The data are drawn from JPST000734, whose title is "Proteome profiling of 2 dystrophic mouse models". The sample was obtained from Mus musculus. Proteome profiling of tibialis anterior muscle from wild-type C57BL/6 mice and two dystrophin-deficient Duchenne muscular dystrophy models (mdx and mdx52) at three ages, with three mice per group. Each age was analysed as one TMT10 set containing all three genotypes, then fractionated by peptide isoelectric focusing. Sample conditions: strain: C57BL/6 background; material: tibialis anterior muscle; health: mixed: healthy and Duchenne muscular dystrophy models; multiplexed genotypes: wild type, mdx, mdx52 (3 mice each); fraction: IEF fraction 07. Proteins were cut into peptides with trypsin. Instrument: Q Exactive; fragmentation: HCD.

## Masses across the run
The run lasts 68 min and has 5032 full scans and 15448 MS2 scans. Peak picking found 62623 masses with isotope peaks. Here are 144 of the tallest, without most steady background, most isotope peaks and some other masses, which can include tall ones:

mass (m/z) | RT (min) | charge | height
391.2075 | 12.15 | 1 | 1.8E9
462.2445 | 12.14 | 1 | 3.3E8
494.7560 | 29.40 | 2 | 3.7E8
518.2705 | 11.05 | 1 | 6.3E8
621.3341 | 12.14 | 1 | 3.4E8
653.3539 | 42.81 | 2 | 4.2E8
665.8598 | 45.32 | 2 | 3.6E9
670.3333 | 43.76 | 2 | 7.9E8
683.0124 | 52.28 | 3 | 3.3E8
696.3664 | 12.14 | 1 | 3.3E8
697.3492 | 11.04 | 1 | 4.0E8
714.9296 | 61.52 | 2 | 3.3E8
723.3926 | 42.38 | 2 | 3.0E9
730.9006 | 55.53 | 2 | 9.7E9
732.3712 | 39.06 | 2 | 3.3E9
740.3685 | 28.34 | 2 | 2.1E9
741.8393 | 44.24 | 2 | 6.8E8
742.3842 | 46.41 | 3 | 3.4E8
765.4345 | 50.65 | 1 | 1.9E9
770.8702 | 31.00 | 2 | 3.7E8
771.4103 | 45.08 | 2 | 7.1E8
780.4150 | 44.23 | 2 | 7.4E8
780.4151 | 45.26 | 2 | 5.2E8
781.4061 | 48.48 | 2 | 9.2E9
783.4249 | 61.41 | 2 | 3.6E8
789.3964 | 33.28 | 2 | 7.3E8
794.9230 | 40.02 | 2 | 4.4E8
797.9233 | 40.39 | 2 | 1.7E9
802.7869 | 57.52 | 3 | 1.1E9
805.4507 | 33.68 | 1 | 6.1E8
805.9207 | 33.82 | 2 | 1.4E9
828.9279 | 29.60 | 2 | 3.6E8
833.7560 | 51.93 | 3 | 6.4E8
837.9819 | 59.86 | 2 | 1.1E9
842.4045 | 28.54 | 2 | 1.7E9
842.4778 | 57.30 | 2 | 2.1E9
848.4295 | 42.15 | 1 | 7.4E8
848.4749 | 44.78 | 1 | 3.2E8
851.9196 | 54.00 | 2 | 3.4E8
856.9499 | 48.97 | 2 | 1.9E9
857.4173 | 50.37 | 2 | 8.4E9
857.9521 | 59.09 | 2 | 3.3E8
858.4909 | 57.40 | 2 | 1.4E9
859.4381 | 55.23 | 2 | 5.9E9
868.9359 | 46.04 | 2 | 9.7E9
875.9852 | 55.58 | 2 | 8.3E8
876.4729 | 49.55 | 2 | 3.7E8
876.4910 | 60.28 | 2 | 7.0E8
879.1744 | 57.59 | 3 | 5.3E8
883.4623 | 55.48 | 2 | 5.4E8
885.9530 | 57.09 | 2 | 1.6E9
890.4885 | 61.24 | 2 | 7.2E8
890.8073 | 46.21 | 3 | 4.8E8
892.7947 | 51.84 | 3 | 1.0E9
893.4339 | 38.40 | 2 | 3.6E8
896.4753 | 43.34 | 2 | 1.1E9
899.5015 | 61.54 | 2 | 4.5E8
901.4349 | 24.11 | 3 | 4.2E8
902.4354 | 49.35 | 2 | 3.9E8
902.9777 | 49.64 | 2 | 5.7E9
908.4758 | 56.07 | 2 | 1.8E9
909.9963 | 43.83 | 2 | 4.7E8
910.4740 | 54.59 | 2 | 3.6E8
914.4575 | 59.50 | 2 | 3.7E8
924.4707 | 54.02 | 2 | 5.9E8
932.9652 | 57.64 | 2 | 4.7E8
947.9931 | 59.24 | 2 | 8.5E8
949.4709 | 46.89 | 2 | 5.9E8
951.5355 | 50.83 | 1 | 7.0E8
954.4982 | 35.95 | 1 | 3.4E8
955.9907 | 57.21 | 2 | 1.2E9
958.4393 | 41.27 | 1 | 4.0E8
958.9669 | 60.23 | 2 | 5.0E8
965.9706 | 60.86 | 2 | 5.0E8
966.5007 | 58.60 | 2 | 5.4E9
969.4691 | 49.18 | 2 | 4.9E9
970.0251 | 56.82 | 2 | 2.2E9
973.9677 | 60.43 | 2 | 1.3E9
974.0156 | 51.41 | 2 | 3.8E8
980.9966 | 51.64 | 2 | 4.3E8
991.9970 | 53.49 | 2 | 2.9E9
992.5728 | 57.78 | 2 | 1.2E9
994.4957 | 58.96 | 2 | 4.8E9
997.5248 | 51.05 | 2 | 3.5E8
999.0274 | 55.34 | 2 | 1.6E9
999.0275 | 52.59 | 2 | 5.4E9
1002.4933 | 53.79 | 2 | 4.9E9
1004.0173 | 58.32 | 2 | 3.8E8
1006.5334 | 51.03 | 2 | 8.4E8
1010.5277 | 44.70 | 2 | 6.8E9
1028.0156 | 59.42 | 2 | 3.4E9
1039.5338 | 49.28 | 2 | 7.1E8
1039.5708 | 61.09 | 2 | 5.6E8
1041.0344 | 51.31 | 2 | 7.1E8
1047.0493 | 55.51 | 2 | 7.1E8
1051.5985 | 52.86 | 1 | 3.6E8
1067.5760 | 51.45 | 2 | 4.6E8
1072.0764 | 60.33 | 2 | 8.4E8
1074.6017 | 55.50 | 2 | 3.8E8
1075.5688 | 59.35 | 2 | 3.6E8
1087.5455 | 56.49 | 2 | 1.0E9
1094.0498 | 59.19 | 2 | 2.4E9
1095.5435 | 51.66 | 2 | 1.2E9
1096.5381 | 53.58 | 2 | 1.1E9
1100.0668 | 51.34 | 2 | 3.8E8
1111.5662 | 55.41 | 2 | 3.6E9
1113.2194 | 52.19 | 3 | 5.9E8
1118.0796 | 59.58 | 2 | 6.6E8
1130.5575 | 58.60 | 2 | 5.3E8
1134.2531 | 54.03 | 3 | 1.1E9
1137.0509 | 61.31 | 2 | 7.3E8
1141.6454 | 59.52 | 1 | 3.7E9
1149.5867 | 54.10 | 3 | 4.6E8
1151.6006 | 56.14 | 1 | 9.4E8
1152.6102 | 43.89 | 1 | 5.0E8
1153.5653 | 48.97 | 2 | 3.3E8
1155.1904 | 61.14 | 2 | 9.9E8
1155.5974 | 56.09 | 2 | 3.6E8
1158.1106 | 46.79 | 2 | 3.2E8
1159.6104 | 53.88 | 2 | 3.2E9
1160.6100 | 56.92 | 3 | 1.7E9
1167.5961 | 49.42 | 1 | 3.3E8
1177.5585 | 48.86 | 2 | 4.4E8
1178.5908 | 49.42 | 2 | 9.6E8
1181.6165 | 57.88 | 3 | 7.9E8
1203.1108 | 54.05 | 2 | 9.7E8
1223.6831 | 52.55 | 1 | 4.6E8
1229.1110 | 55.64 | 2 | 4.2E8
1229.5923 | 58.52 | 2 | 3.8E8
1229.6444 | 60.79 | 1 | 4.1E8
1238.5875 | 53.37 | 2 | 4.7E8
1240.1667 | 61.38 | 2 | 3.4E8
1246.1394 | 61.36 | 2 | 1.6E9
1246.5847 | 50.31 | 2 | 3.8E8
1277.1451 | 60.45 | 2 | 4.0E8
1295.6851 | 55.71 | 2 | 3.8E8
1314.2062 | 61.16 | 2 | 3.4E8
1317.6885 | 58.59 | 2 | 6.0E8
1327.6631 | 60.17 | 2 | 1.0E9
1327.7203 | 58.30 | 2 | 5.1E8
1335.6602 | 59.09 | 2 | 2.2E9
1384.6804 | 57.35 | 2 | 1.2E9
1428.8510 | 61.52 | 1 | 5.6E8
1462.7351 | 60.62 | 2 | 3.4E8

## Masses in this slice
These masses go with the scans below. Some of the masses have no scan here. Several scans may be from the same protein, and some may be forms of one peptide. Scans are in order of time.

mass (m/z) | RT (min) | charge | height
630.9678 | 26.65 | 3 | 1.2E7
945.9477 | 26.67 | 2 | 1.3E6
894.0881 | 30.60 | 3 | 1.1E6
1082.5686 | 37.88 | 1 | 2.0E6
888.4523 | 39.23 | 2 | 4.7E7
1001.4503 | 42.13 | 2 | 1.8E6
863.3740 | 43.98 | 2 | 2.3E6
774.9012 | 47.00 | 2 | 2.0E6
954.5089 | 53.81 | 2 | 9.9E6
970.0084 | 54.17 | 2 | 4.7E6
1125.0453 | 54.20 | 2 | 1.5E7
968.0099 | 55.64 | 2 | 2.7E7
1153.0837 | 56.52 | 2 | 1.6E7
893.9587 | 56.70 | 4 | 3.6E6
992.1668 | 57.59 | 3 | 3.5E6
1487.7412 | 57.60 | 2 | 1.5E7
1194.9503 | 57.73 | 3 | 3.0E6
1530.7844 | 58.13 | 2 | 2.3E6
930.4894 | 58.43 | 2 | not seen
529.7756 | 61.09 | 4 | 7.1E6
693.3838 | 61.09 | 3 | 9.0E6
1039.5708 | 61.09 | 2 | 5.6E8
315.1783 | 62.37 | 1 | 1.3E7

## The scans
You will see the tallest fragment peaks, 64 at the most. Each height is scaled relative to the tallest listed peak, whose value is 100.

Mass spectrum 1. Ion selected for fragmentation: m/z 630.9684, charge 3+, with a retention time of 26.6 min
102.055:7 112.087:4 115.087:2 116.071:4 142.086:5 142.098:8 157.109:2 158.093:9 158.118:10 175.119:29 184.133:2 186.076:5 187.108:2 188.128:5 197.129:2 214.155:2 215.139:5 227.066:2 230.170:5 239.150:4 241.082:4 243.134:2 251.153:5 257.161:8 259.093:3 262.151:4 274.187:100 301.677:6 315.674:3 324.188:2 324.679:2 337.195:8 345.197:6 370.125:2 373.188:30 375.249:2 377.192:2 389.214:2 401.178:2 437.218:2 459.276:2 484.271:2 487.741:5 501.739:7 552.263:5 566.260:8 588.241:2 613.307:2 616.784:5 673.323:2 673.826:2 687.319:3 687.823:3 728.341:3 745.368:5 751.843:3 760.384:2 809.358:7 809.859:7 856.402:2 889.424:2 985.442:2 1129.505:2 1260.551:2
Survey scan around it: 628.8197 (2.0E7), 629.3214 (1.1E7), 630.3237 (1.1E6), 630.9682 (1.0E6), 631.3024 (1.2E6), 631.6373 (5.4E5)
Sequence: [TMT6plex]-DREDQEEELEDVR (99%)
Marked peaks:
  175.119 y1
  274.187 y2
  389.214 y3
  760.384 y6
  889.424 y7
  345.197 b1
  251.153 b2++
  315.674 b3++
  745.368 b4
  373.188 b4++
  437.218 b5++
  501.739 b6++
  566.260 b7++
  1260.551 b8
  687.319 b9++
  751.843 b10++
  809.358 b11++
  157.109 y1-H2O
  158.093 y1-NH3
  257.161 y2-NH3
  1129.505 y9-NH3
  484.271 b2-NH3
  728.341 b4-NH3
  856.402 b5-NH3
  985.442 b6-NH3
  215.139 int EL-CO
  241.082 int EE-H2O
  243.134 int EL
  259.093 int EE
  401.178 int RED
  102.055 imm. E
  112.087 imm. R-NH3
  230.170 whole tag
  687.823 b9++ iso1
  809.859 b11++ iso1

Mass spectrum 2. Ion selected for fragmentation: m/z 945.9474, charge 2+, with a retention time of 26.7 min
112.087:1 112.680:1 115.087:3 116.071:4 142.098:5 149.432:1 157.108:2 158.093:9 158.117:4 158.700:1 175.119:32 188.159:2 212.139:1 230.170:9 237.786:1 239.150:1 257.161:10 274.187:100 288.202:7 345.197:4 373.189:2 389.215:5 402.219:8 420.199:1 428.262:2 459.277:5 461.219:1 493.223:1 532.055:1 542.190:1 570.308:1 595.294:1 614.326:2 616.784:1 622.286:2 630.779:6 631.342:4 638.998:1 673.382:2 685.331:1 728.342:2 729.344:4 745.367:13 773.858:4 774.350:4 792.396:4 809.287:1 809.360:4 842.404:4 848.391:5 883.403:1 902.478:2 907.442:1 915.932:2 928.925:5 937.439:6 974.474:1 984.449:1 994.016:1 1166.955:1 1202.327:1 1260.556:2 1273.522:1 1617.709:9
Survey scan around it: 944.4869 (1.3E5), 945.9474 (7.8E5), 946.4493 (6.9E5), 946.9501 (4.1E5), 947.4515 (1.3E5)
The same neutral mass as scan 1, in a different charge state and at about the same time. Shared peaks include scan 1's b1, b4, b8, b11++, y1, y2 and y3.
Sequence: [TMT6plex]-DREDQEEELEDVR (99%)
Marked peaks:
  175.119 y1
  274.187 y2
  389.215 y3
  631.342 y5
  773.858 y12++
  345.197 b1
  745.367 b4
  1260.556 b8
  630.779 b8++
  1617.709 b11
  809.360 b11++
  157.108 y1-H2O
  158.093 y1-NH3
  257.161 y2-NH3
  728.342 b4-NH3
  493.223 b6-NH3++
  937.439 precursor-NH3++
  112.087 imm. R-NH3
  230.170 whole tag

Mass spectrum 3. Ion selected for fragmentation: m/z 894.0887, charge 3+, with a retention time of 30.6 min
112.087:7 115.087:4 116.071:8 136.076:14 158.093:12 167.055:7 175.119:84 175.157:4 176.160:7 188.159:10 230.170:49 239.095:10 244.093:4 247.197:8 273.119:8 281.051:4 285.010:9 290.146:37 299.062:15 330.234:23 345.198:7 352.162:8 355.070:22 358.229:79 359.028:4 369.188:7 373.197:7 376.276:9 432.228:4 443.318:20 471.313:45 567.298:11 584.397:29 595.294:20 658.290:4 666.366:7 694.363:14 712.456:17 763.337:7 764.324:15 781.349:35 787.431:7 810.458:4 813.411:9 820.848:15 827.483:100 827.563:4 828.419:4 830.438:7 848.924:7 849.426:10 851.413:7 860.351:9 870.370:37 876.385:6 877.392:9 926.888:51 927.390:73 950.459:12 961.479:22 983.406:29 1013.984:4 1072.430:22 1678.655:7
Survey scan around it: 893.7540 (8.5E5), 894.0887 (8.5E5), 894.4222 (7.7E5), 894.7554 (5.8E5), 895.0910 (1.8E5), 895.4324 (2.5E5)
Sequence: [TMT6plex]-QILQDPDRGGQSGDSDQAYEDR picked at isotope +1 (99%)
Marked peaks:
  175.119 y1
  290.146 y2
  781.349 y6
  983.406 y8
  820.848 y15++
  926.888 y17++
  358.229 b1
  471.313 b2
  584.397 b3
  712.456 b4
  827.483 b5
  848.924 b14++
  1013.984 b17++
  158.093 y1-NH3
  273.119 y2-NH3
  763.337 y6-H2O
  764.324 y6-NH3
  810.458 b5-NH3
  330.234 a1
  443.318 a2
  244.093 int QD
  369.188 int PDR
  112.087 imm. R-NH3
  136.076 imm. Y
  230.170 whole tag
  849.426 b14++ iso1
  927.390 y17++ iso1

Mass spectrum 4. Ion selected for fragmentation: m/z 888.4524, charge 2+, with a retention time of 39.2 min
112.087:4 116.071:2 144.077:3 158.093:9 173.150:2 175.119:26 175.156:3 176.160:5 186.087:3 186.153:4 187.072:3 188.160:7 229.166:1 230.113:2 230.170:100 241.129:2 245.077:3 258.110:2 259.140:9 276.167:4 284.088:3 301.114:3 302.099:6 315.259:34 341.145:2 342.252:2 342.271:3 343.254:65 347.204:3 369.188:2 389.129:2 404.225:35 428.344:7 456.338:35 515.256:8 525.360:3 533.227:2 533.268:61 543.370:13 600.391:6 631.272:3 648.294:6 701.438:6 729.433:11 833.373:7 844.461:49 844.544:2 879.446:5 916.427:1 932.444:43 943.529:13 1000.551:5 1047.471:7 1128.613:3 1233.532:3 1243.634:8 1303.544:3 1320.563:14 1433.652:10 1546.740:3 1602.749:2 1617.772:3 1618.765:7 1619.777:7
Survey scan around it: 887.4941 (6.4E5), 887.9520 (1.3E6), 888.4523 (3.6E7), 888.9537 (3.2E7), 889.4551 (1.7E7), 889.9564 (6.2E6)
Sequence: [TMT6plex]-LLSGEDVGQDEGATR (99%)
Marked peaks:
  175.119 y1
  276.167 y2
  347.204 y3
  404.225 y4
  533.268 y5
  648.294 y6
  833.373 y8
  932.444 y9
  1047.471 y10
  1233.532 y12
  1320.563 y13
  1433.652 y14
  343.254 b1
  456.338 b2
  543.370 b3
  600.391 b4
  729.433 b5
  844.461 b6
  943.529 b7
  1000.551 b8
  1128.613 b9
  1243.634 b10
  158.093 y1-NH3
  259.140 y2-NH3
  515.256 y5-H2O
  631.272 y6-NH3
  1303.544 y13-NH3
  525.360 b3-H2O
  315.259 a1
  428.344 a2
  701.438 a5
  879.446 precursor-H2O++
  186.087 int GQ
  187.072 int GE
  230.113 int GAT
  245.077 int ED
  258.110 int EGA
  284.088 int GED-H2O
  301.114 int GQD
  302.099 int GED
  389.129 int SGED
  112.087 imm. R-NH3
  230.170 whole tag

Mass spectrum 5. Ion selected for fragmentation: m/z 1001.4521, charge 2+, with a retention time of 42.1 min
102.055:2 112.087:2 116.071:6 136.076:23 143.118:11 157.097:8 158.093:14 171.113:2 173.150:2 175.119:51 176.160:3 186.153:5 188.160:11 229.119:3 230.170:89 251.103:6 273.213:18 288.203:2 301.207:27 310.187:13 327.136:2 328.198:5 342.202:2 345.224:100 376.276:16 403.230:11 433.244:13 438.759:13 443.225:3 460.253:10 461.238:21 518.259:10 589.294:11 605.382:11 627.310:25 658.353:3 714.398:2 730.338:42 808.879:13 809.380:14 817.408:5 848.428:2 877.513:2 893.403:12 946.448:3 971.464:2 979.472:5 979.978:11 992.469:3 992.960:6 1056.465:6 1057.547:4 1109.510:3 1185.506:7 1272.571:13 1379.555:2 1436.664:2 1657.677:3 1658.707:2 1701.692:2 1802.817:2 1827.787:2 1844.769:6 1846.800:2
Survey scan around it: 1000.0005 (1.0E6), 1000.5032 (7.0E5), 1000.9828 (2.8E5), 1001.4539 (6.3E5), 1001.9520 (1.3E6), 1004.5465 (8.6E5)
Sequence: [TMT6plex]-AC[Carbamidomethyl]GPDYYEVEEDGIR (90%)
Marked peaks:
  175.119 y1
  288.203 y2
  345.224 y3
  460.253 y4
  589.294 y5
  817.408 y7
  946.448 y8
  1109.510 y9
  1272.571 y10
  1701.692 y14
  301.207 b1
  461.238 b2
  518.259 b3
  730.338 b5
  893.403 b6
  1056.465 b7
  1185.506 b8
  1657.677 b12
  1827.787 b14
  158.093 y1-NH3
  328.198 y3-NH3
  443.225 b2-H2O
  273.213 a1
  433.244 a2
  143.118 int GI-CO
  171.113 int GI
  229.119 int EV
  327.136 int YY
  102.055 imm. E
  112.087 imm. R-NH3
  136.076 imm. Y
  230.170 whole tag

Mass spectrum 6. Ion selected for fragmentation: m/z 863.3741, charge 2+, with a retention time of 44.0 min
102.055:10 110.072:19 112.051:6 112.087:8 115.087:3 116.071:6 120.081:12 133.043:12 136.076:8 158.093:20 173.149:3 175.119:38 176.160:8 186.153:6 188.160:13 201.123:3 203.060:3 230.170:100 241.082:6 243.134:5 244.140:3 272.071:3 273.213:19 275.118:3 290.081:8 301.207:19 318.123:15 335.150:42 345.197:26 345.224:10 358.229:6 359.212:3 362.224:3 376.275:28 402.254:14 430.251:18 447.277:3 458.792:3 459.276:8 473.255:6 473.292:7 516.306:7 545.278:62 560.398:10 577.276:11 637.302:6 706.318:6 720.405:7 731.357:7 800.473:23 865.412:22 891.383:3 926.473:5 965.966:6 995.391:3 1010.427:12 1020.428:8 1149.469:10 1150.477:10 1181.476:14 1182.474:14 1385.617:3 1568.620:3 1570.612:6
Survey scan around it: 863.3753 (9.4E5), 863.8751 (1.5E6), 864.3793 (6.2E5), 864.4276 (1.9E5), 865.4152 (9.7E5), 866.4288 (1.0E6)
Sequence: [TMT6plex]-AEDWC[Carbamidomethyl]EELEC[Carbamidomethyl]R (99%)
Marked peaks:
  175.119 y1
  335.150 y2
  577.276 y4
  706.318 y5
  995.391 y7
  1181.476 y8
  301.207 b1
  430.251 b2
  545.278 b3
  731.357 b4
  891.383 b5
  1020.428 b6
  1149.469 b7
  158.093 y1-NH3
  318.123 y2-NH3
  273.213 a1
  402.254 a2
  102.055 imm. E
  112.087 imm. R-NH3
  133.043 imm. C(cam)
  230.170 whole tag
  1150.477 b7 iso1
  1182.474 y8 iso1

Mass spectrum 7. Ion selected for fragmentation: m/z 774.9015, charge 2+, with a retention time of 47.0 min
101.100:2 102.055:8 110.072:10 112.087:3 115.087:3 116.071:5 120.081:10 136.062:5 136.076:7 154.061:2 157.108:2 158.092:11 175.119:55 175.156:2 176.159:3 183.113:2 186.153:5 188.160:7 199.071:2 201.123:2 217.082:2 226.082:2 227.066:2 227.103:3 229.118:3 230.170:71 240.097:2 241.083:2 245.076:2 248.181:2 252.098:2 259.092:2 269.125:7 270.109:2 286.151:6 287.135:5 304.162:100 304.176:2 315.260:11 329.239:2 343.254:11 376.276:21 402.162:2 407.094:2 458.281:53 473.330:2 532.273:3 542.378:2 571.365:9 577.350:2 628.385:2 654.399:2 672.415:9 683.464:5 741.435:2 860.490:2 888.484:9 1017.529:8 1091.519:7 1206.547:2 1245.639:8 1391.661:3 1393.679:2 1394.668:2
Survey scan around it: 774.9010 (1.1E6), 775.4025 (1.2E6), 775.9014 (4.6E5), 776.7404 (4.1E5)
Sequence: [TMT6plex]-LDLTSEELDER (99%)
Marked peaks:
  175.119 y1
  304.162 y2
  532.273 y4
  1091.519 y9
  1206.547 y10
  343.254 b1
  458.281 b2
  571.365 b3
  672.415 b4
  888.484 b6
  1017.529 b7
  1245.639 b9
  157.108 y1-H2O
  158.092 y1-NH3
  286.151 y2-H2O
  287.135 y2-NH3
  402.162 y3-NH3
  654.399 b4-H2O
  741.435 b5-H2O
  315.260 a1
  860.490 a6
  199.071 int SE-H2O
  201.123 int DL-CO
  217.082 int SE
  227.066 int DE-H2O
  229.118 int DL
  241.083 int EE-H2O
  245.076 int DE
  259.092 int EE
  102.055 imm. E
  112.087 imm. R-NH3
  230.170 whole tag

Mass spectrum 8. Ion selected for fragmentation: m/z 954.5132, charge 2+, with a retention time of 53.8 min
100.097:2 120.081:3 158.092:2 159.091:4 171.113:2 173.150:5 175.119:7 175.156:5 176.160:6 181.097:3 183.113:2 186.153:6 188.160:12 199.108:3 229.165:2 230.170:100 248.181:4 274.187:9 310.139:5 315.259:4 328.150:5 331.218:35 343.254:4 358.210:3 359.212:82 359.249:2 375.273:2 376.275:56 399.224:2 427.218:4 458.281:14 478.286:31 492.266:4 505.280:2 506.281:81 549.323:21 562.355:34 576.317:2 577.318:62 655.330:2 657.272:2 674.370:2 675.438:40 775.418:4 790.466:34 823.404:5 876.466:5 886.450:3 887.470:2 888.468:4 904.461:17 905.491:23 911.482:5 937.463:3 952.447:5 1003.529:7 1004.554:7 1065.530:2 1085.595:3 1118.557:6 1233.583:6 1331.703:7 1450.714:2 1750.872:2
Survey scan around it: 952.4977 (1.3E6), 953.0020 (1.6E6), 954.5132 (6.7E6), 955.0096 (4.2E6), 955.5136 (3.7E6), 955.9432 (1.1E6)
Sequence: [TMT6plex]-EFAPTEVN[Deamidated]DIWK[TMT6plex] (99%)
Marked peaks:
  376.275 y1
  562.355 y2
  675.438 y3
  790.466 y4
  905.491 y5
  1004.554 y6
  1331.703 y9
  359.212 b1
  506.281 b2
  577.318 b3
  674.370 b4
  775.418 b5
  904.461 b6
  1003.529 b7
  1118.557 b8
  1233.583 b9
  359.249 y1-NH3
  888.468 y5-NH3
  886.450 b6-H2O
  331.218 a1
  478.286 a2
  549.323 a3
  876.466 a6
  171.113 int PT-CO
  181.097 int PT-H2O
  199.108 int PT
  310.139 int PTE-H2O
  328.150 int PTE
  427.218 int PTEV
  657.272 int PTEVN[Deamidated]D
  120.081 imm. F
  159.091 imm. W
  230.170 whole tag

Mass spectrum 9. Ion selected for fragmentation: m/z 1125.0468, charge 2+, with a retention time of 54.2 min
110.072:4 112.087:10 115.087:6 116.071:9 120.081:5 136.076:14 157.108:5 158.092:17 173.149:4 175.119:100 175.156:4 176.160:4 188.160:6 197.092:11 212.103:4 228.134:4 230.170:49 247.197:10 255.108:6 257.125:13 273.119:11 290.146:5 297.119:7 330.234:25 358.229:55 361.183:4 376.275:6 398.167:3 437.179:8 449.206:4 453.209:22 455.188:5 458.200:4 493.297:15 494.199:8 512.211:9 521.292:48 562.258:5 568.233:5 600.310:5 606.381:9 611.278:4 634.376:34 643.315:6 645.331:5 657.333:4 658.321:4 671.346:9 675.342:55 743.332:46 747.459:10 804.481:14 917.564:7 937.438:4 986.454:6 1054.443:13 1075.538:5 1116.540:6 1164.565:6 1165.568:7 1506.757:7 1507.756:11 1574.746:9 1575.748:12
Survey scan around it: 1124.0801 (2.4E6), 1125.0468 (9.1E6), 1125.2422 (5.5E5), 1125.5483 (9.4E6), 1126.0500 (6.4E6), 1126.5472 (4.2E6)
Sequence: [TMT6plex]-QYLLGLYDTAGQEDYDR (99%)
Marked peaks:
  175.119 y1
  290.146 y2
  453.209 y3
  568.233 y4
  1054.443 y9
  358.229 b1
  521.292 b2
  634.376 b3
  747.459 b4
  804.481 b5
  917.564 b6
  157.108 y1-H2O
  158.092 y1-NH3
  273.119 y2-NH3
  937.438 y16-H2O++
  330.234 a1
  493.297 a2
  606.381 a3
  1116.540 precursor-NH3++
  257.125 int AGQ
  449.206 int GLYD
  112.087 imm. R-NH3
  136.076 imm. Y
  230.170 whole tag

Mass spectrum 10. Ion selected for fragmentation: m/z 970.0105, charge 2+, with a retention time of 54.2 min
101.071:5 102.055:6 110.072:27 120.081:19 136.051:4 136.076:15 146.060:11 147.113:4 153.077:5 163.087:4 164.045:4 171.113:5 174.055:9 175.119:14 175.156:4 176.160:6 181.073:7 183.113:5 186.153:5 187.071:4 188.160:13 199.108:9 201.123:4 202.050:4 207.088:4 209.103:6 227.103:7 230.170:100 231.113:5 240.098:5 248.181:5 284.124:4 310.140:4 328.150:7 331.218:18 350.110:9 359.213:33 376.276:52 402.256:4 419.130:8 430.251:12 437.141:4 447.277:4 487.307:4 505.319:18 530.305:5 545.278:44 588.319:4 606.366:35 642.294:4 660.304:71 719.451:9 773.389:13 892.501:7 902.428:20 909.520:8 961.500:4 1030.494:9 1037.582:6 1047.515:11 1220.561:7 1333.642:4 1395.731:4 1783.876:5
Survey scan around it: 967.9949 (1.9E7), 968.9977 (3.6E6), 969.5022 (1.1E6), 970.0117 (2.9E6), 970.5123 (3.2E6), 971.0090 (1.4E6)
Sequence: [TMT6plex]-EADDLEQW[Trp->Kynurenin]ITEK[TMT6plex] (90%)
Marked peaks:
  376.276 y1
  505.319 y2
  606.366 y3
  719.451 y4
  909.520 y5
  1037.582 y6
  359.213 b1
  430.251 b2
  545.278 b3
  660.304 b4
  773.389 b5
  902.428 b6
  1030.494 b7
  1220.561 b8
  1333.642 b9
  487.307 y2-H2O
  892.501 y5-NH3
  642.294 b4-H2O
  331.218 a1
  402.256 a2
  961.500 precursor-NH3++
  187.071 int AD
  101.071 imm. Q
  102.055 imm. E
  230.170 whole tag

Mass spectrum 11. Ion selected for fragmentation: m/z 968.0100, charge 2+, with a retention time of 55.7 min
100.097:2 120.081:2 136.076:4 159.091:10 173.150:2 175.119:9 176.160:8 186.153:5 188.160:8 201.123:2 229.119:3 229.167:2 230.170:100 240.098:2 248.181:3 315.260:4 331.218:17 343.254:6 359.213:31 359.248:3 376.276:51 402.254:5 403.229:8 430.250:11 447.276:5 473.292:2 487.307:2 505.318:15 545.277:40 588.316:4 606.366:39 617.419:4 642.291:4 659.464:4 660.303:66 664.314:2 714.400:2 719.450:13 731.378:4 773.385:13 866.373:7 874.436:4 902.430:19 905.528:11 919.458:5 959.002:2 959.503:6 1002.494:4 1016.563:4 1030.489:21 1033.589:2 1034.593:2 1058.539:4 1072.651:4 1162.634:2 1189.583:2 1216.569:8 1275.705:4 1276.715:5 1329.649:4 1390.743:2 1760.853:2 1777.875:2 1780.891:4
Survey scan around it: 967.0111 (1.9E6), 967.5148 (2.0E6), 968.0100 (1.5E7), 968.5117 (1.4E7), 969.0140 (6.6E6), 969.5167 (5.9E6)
Against scan 10, this peptide measures about 4.00 Da lighter. Shared peaks include that scan's b4, b5, b6, b7, y1, y2, y3 and y4. Shifted by that mass: scan 10's b8 to 1216.569, b9 to 1329.649, y5 to 905.528, y6 to 1033.589.
Sequence: [TMT6plex]-EADDLEQWITEK[TMT6plex] (99%)
Marked peaks:
  376.276 y1
  505.318 y2
  606.366 y3
  719.450 y4
  905.528 y5
  1033.589 y6
  1162.634 y7
  1275.705 y8
  1390.743 y9
  359.213 b1
  430.250 b2
  545.277 b3
  660.303 b4
  773.385 b5
  902.430 b6
  1030.489 b7
  1216.569 b8
  1329.649 b9
  359.248 y1-NH3
  487.307 y2-H2O
  1016.563 y6-NH3
  642.291 b4-H2O
  331.218 a1
  402.254 a2
  874.436 a6
  1002.494 a7
  959.002 precursor-H2O++
  959.503 precursor-NH3++
  201.123 int DL-CO
  229.119 int DL
  159.091 imm. W
  230.170 whole tag
  1034.593 y6 iso1
  1276.715 y8 iso1

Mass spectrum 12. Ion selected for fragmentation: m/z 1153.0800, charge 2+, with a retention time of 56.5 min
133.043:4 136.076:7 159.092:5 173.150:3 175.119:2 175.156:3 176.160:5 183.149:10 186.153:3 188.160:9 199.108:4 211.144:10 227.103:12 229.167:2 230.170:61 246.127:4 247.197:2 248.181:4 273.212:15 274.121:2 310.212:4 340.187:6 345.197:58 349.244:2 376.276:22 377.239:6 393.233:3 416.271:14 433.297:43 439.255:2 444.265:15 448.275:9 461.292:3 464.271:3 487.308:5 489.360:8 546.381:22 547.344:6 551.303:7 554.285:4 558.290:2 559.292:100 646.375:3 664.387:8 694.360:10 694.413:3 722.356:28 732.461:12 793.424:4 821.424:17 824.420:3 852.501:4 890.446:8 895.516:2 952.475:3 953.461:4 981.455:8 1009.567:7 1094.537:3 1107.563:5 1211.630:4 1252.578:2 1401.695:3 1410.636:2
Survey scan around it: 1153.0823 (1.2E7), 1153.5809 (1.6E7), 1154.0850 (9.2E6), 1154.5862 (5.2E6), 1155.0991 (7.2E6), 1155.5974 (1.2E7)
Sequence: [TMT6plex]-DVDYVC[Carbamidomethyl]ISDNYWLGK[TMT6plex] (99%)
Marked peaks:
  376.276 y1
  433.297 y2
  546.381 y3
  732.461 y4
  895.516 y5
  1009.567 y6
  1211.630 y8
  345.197 b1
  444.265 b2
  559.292 b3
  722.356 b4
  821.424 b5
  981.455 b6
  1094.537 b7
  1410.636 b10
  1107.563 y7-NH3
  554.285 y7-NH3++
  416.271 a2
  694.360 a4
  793.424 a5
  953.461 a6
  246.127 int C[Carbamidomethyl]I-CO
  274.121 int C[Carbamidomethyl]I
  133.043 imm. C(cam)
  136.076 imm. Y
  159.092 imm. W
  230.170 whole tag

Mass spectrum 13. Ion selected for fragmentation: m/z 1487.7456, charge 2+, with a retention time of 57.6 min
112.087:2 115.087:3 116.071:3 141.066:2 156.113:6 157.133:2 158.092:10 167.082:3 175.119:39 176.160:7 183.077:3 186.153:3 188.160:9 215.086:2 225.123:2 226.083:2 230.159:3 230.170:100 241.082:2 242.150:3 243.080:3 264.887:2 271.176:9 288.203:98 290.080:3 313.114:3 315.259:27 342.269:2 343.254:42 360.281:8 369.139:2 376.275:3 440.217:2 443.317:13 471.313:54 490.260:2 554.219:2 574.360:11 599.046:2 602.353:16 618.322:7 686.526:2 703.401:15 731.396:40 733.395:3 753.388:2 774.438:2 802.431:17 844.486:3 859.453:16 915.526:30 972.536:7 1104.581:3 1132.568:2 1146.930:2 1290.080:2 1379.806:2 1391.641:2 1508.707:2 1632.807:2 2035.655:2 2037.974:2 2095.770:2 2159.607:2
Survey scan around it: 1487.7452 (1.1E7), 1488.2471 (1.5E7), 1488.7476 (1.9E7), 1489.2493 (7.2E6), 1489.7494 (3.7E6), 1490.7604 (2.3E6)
Sequence: [TMT6plex]-LQMEAGLC[Carbamidomethyl]EEQLNQADALLQSDIR (99%)
Marked peaks:
  175.119 y1
  288.203 y2
  490.260 y4
  618.322 y5
  844.486 y7
  915.526 y8
  343.254 b1
  471.313 b2
  602.353 b3
  731.396 b4
  802.431 b5
  859.453 b6
  972.536 b7
  1132.568 b8
  158.092 y1-NH3
  271.176 y2-NH3
  315.259 a1
  443.317 a2
  574.360 a3
  703.401 a4
  774.438 a5
  1104.581 a8
  242.150 int QL
  290.080 int C[Carbamidomethyl]E
  112.087 imm. R-NH3
  230.170 whole tag

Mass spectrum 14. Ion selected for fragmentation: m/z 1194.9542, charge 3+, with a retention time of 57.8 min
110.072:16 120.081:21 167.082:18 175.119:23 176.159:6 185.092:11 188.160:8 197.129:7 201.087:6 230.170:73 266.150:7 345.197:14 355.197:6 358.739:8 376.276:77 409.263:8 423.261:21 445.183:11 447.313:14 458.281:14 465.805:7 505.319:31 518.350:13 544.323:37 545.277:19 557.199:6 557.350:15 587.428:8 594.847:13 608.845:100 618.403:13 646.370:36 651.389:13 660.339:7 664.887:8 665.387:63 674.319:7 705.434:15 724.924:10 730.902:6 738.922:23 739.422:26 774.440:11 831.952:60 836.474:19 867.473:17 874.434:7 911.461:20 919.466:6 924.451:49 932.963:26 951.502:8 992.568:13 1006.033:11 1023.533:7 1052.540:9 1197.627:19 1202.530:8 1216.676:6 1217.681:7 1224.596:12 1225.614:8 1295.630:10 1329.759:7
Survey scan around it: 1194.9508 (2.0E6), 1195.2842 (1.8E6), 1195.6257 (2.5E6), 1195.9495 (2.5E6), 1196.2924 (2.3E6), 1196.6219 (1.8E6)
Sequence: [TMT6plex]-K[TMT6plex]EELEELFADAPSLGAEAGDTDMSIEK[TMT6plex] (99%)
Marked peaks:
  376.276 y1
  505.319 y2
  618.403 y3
  705.434 y4
  836.474 y5
  951.502 y6
  1052.540 y7
  1224.596 y9
  1295.630 y10
  587.428 b1
  358.739 b2++
  423.261 b3++
  544.323 b5++
  1216.676 b6
  608.845 b6++
  1329.759 b7
  665.387 b7++
  738.922 b8++
  774.440 b9++
  831.952 b10++
  867.473 b11++
  167.082 int PS-H2O
  185.092 int PS
  201.087 int AE
  355.197 int PSLG
  120.081 imm. F
  230.170 whole tag
  739.422 b8++ iso1
  1217.681 b6 iso1

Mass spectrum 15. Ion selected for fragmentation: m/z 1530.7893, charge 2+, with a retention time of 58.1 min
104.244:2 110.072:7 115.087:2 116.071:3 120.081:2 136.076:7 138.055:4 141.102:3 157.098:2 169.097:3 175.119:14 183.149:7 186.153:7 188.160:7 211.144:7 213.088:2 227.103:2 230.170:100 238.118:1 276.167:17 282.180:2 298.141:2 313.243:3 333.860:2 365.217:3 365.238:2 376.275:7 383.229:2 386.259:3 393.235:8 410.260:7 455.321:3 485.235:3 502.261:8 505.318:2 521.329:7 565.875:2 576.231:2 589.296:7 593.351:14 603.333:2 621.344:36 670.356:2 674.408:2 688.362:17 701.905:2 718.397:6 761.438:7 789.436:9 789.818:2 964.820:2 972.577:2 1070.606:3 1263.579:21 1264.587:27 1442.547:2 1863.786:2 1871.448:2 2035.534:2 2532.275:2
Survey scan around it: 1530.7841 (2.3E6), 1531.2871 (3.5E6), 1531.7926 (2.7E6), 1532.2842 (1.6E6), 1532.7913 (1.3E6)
Sequence: [TMT6plex]-YK[Succinyl]PAPLATLPSTLDPAEYDVSPETR (40%)
Marked peaks:
  175.119 y1
  276.167 y2
  502.261 y4
  589.296 y5
  688.362 y6
  1263.579 y11
  393.235 b1
  621.344 b2
  718.397 b3
  789.436 b4
  1070.606 b7
  485.235 y4-NH3
  670.356 y6-H2O
  603.333 b2-H2O
  365.238 a1
  593.351 a2
  761.438 a4
  141.102 int PA-CO
  169.097 int PA
  183.149 int PL-CO
  211.144 int PL
  213.088 int DP
  227.103 int PE
  282.180 int APL
  298.141 int PAE
  383.229 int PLAT
  576.231 int PAEYD
  136.076 imm. Y
  230.170 whole tag
  1264.587 y11 iso1

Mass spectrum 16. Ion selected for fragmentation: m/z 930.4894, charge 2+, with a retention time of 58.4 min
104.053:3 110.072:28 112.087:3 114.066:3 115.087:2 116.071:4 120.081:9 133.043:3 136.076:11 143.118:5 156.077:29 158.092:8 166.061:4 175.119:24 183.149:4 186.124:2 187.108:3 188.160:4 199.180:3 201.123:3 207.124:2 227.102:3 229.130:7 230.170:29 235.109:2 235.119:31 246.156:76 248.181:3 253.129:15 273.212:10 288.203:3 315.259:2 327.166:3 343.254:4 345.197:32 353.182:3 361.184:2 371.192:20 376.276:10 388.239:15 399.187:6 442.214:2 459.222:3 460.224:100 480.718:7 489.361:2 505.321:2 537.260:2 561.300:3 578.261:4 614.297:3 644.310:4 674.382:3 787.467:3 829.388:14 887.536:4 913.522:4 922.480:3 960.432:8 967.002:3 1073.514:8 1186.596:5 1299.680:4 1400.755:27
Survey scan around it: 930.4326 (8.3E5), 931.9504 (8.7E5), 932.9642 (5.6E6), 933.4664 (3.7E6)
Sequence: [TMT6plex]-DDPSGQMLLLLSDAR (99%)
Marked peaks:
  175.119 y1
  246.156 y2
  361.184 y3
  561.300 y5
  674.382 y6
  787.467 y7
  1400.755 y13
  345.197 b1
  460.224 b2
  644.310 b4
  829.388 b6
  960.432 b7
  1073.514 b8
  1186.596 b9
  1299.680 b10
  158.092 y1-NH3
  229.130 y2-NH3
  442.214 b2-H2O
  201.123 int LS
  614.297 int PSGQML
  104.053 imm. M
  112.087 imm. R-NH3
  230.170 whole tag

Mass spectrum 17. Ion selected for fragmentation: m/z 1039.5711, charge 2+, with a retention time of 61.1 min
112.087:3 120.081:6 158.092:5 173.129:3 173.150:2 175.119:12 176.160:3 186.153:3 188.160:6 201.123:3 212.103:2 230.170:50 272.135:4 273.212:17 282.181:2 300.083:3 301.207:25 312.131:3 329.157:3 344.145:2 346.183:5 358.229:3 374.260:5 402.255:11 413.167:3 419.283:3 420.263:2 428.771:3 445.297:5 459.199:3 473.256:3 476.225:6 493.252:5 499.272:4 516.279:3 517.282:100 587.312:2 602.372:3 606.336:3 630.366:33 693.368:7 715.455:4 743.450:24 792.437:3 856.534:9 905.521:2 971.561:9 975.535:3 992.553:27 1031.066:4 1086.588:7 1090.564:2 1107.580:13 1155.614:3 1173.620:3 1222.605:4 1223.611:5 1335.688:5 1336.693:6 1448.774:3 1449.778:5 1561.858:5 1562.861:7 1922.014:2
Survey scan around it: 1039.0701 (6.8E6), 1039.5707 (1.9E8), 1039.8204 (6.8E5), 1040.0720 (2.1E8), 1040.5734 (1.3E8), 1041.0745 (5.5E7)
Sequence: [TMT6plex]-ATDLLLDDSLVSLFGNR (99%)
Marked peaks:
  175.119 y1
  346.183 y3
  493.252 y4
  606.336 y5
  693.368 y6
  792.437 y7
  905.521 y8
  992.553 y9
  1107.580 y10
  1222.605 y11
  1335.688 y12
  1448.774 y13
  1561.858 y14
  301.207 b1
  402.255 b2
  517.282 b3
  630.366 b4
  743.450 b5
  856.534 b6
  971.561 b7
  1086.588 b8
  1173.620 b9
  158.092 y1-NH3
  272.135 y2-NH3
  329.157 y3-NH3
  476.225 y4-NH3
  975.535 y9-NH3
  499.272 b3-H2O
  1155.614 b9-H2O
  273.212 a1
  374.260 a2
  602.372 a4
  715.455 a5
  1031.066 precursor-NH3++
  173.129 int SL-CO
  201.123 int SL
  344.145 int LDD
  112.087 imm. R-NH3
  120.081 imm. F
  230.170 whole tag
  1223.611 y11 iso1
  1336.693 y12 iso1
  1449.778 y13 iso1
  1562.861 y14 iso1

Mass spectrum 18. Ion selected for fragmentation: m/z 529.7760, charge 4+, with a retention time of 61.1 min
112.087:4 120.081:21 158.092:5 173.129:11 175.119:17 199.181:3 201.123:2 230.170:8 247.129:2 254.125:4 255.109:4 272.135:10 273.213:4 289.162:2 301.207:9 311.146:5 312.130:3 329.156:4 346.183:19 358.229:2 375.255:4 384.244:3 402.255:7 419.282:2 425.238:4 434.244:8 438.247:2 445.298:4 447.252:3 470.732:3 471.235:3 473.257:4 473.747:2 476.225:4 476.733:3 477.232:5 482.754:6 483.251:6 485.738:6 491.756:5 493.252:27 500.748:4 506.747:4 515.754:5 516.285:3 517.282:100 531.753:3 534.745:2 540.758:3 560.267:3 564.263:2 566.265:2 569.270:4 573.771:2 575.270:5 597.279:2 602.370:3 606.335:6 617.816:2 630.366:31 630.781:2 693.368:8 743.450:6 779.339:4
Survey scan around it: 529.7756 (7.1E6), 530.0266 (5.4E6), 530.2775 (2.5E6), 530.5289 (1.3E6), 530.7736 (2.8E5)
Relative to scan 17, this peptide measures about 37.95 Da heavier. The peaks in common include that scan's b3, b4, b5, y1, y3, y4, y5 and y6.
Sequence: [TMT6plex]-ATDLLLDDSLVSLFGNR and a calcium ion in place of two protons (+37.947 Da), position not fixed by the fragments (90%)
Marked peaks:
  175.119 y1
  289.162 y2
  346.183 y3
  493.252 y4
  247.129 y4++
  606.335 y5
  693.368 y6
  630.781 y11++
  301.207 b1
  402.255 b2
  517.282 b3
  630.366 b4
  743.450 b5
  158.092 y1-NH3
  272.135 y2-NH3
  329.156 y3-NH3
  476.225 y4-NH3
  564.263 y10-H2O++
  384.244 b2-H2O
  273.213 a1
  602.370 a4
  173.129 int SL-CO
  201.123 int SL
  112.087 imm. R-NH3
  120.081 imm. F
  230.170 whole tag

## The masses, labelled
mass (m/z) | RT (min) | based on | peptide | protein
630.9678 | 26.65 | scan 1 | [TMT6plex]-DREDQEEELEDVR | Myo18b
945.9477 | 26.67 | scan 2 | [TMT6plex]-DREDQEEELEDVR | Myo18b
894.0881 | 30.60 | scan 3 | [TMT6plex]-QILQDPDRGGQSGDSDQAYEDR picked at isotope +1 | Myo18b
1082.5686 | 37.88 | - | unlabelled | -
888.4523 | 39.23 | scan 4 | [TMT6plex]-LLSGEDVGQDEGATR | Sptb
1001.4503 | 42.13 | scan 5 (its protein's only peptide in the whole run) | [TMT6plex]-AC[Carbamidomethyl]GPDYYEVEEDGIR | Egfr (rests on one peptide)
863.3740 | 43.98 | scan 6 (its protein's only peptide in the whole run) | [TMT6plex]-AEDWC[Carbamidomethyl]EELEC[Carbamidomethyl]R | Nbas (rests on one peptide)
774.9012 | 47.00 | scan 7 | [TMT6plex]-LDLTSEELDER | Myo18b
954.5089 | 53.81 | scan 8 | [TMT6plex]-EFAPTEVN[Deamidated]DIWK[TMT6plex] | Klhl41
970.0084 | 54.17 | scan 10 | [TMT6plex]-EADDLEQW[Trp->Kynurenin]ITEK[TMT6plex] | Sptb
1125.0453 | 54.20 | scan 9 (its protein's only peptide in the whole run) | [TMT6plex]-QYLLGLYDTAGQEDYDR | Rhoq (rests on one peptide)
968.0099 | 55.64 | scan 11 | [TMT6plex]-EADDLEQWITEK[TMT6plex] | Sptb
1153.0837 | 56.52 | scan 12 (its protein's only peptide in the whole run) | [TMT6plex]-DVDYVC[Carbamidomethyl]ISDNYWLGK[TMT6plex] | Cndp2 (rests on one peptide)
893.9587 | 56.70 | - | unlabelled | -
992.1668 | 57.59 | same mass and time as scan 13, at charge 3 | [TMT6plex]-LQMEAGLC[Carbamidomethyl]EEQLNQADALLQSDIR | Plec
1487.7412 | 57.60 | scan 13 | [TMT6plex]-LQMEAGLC[Carbamidomethyl]EEQLNQADALLQSDIR | Plec
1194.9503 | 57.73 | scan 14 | [TMT6plex]-K[TMT6plex]EELEELFADAPSLGAEAGDTDMSIEK[TMT6plex] | Sptb
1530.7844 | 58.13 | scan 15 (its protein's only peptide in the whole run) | [TMT6plex]-YK[Succinyl]PAPLATLPSTLDPAEYDVSPETR (only a guess) | Ndufb4, if the peptide is right (rests on one peptide)
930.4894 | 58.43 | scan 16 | [TMT6plex]-DDPSGQMLLLLSDAR | Plec
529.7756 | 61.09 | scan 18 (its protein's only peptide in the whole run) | [TMT6plex]-ATDLLLDDSLVSLFGNR with a calcium ion in place of two protons (+37.947 Da) (unlocalised) | Prdx5 (rests on one peptide)
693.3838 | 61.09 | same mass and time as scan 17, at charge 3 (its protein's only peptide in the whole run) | [TMT6plex]-ATDLLLDDSLVSLFGNR | Prdx5 (rests on one peptide)
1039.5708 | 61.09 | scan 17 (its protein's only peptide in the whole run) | [TMT6plex]-ATDLLLDDSLVSLFGNR | Prdx5 (rests on one peptide)
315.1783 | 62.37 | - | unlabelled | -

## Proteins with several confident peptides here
- Scans 1, 2, 3 and 7: 3 peptides of Myosin XVIIIb (Myo18b, E9PV66). These scans cover residues 528-549, 1324-1334 and 1775-1787 of its 2605 residues.
- Scans 4, 10, 11 and 14: 3 peptides of Spectrin beta chain, erythrocytic (Sptb, P15508). These scans cover residues 757-771, 1424-1450 and 1690-1701 of its 2128 residues.
- Scans 13 and 16: 2 peptides of Plectin (Plec, Q9QXS1). These scans cover residues 549-572 and 4011-4025 of its 4691 residues.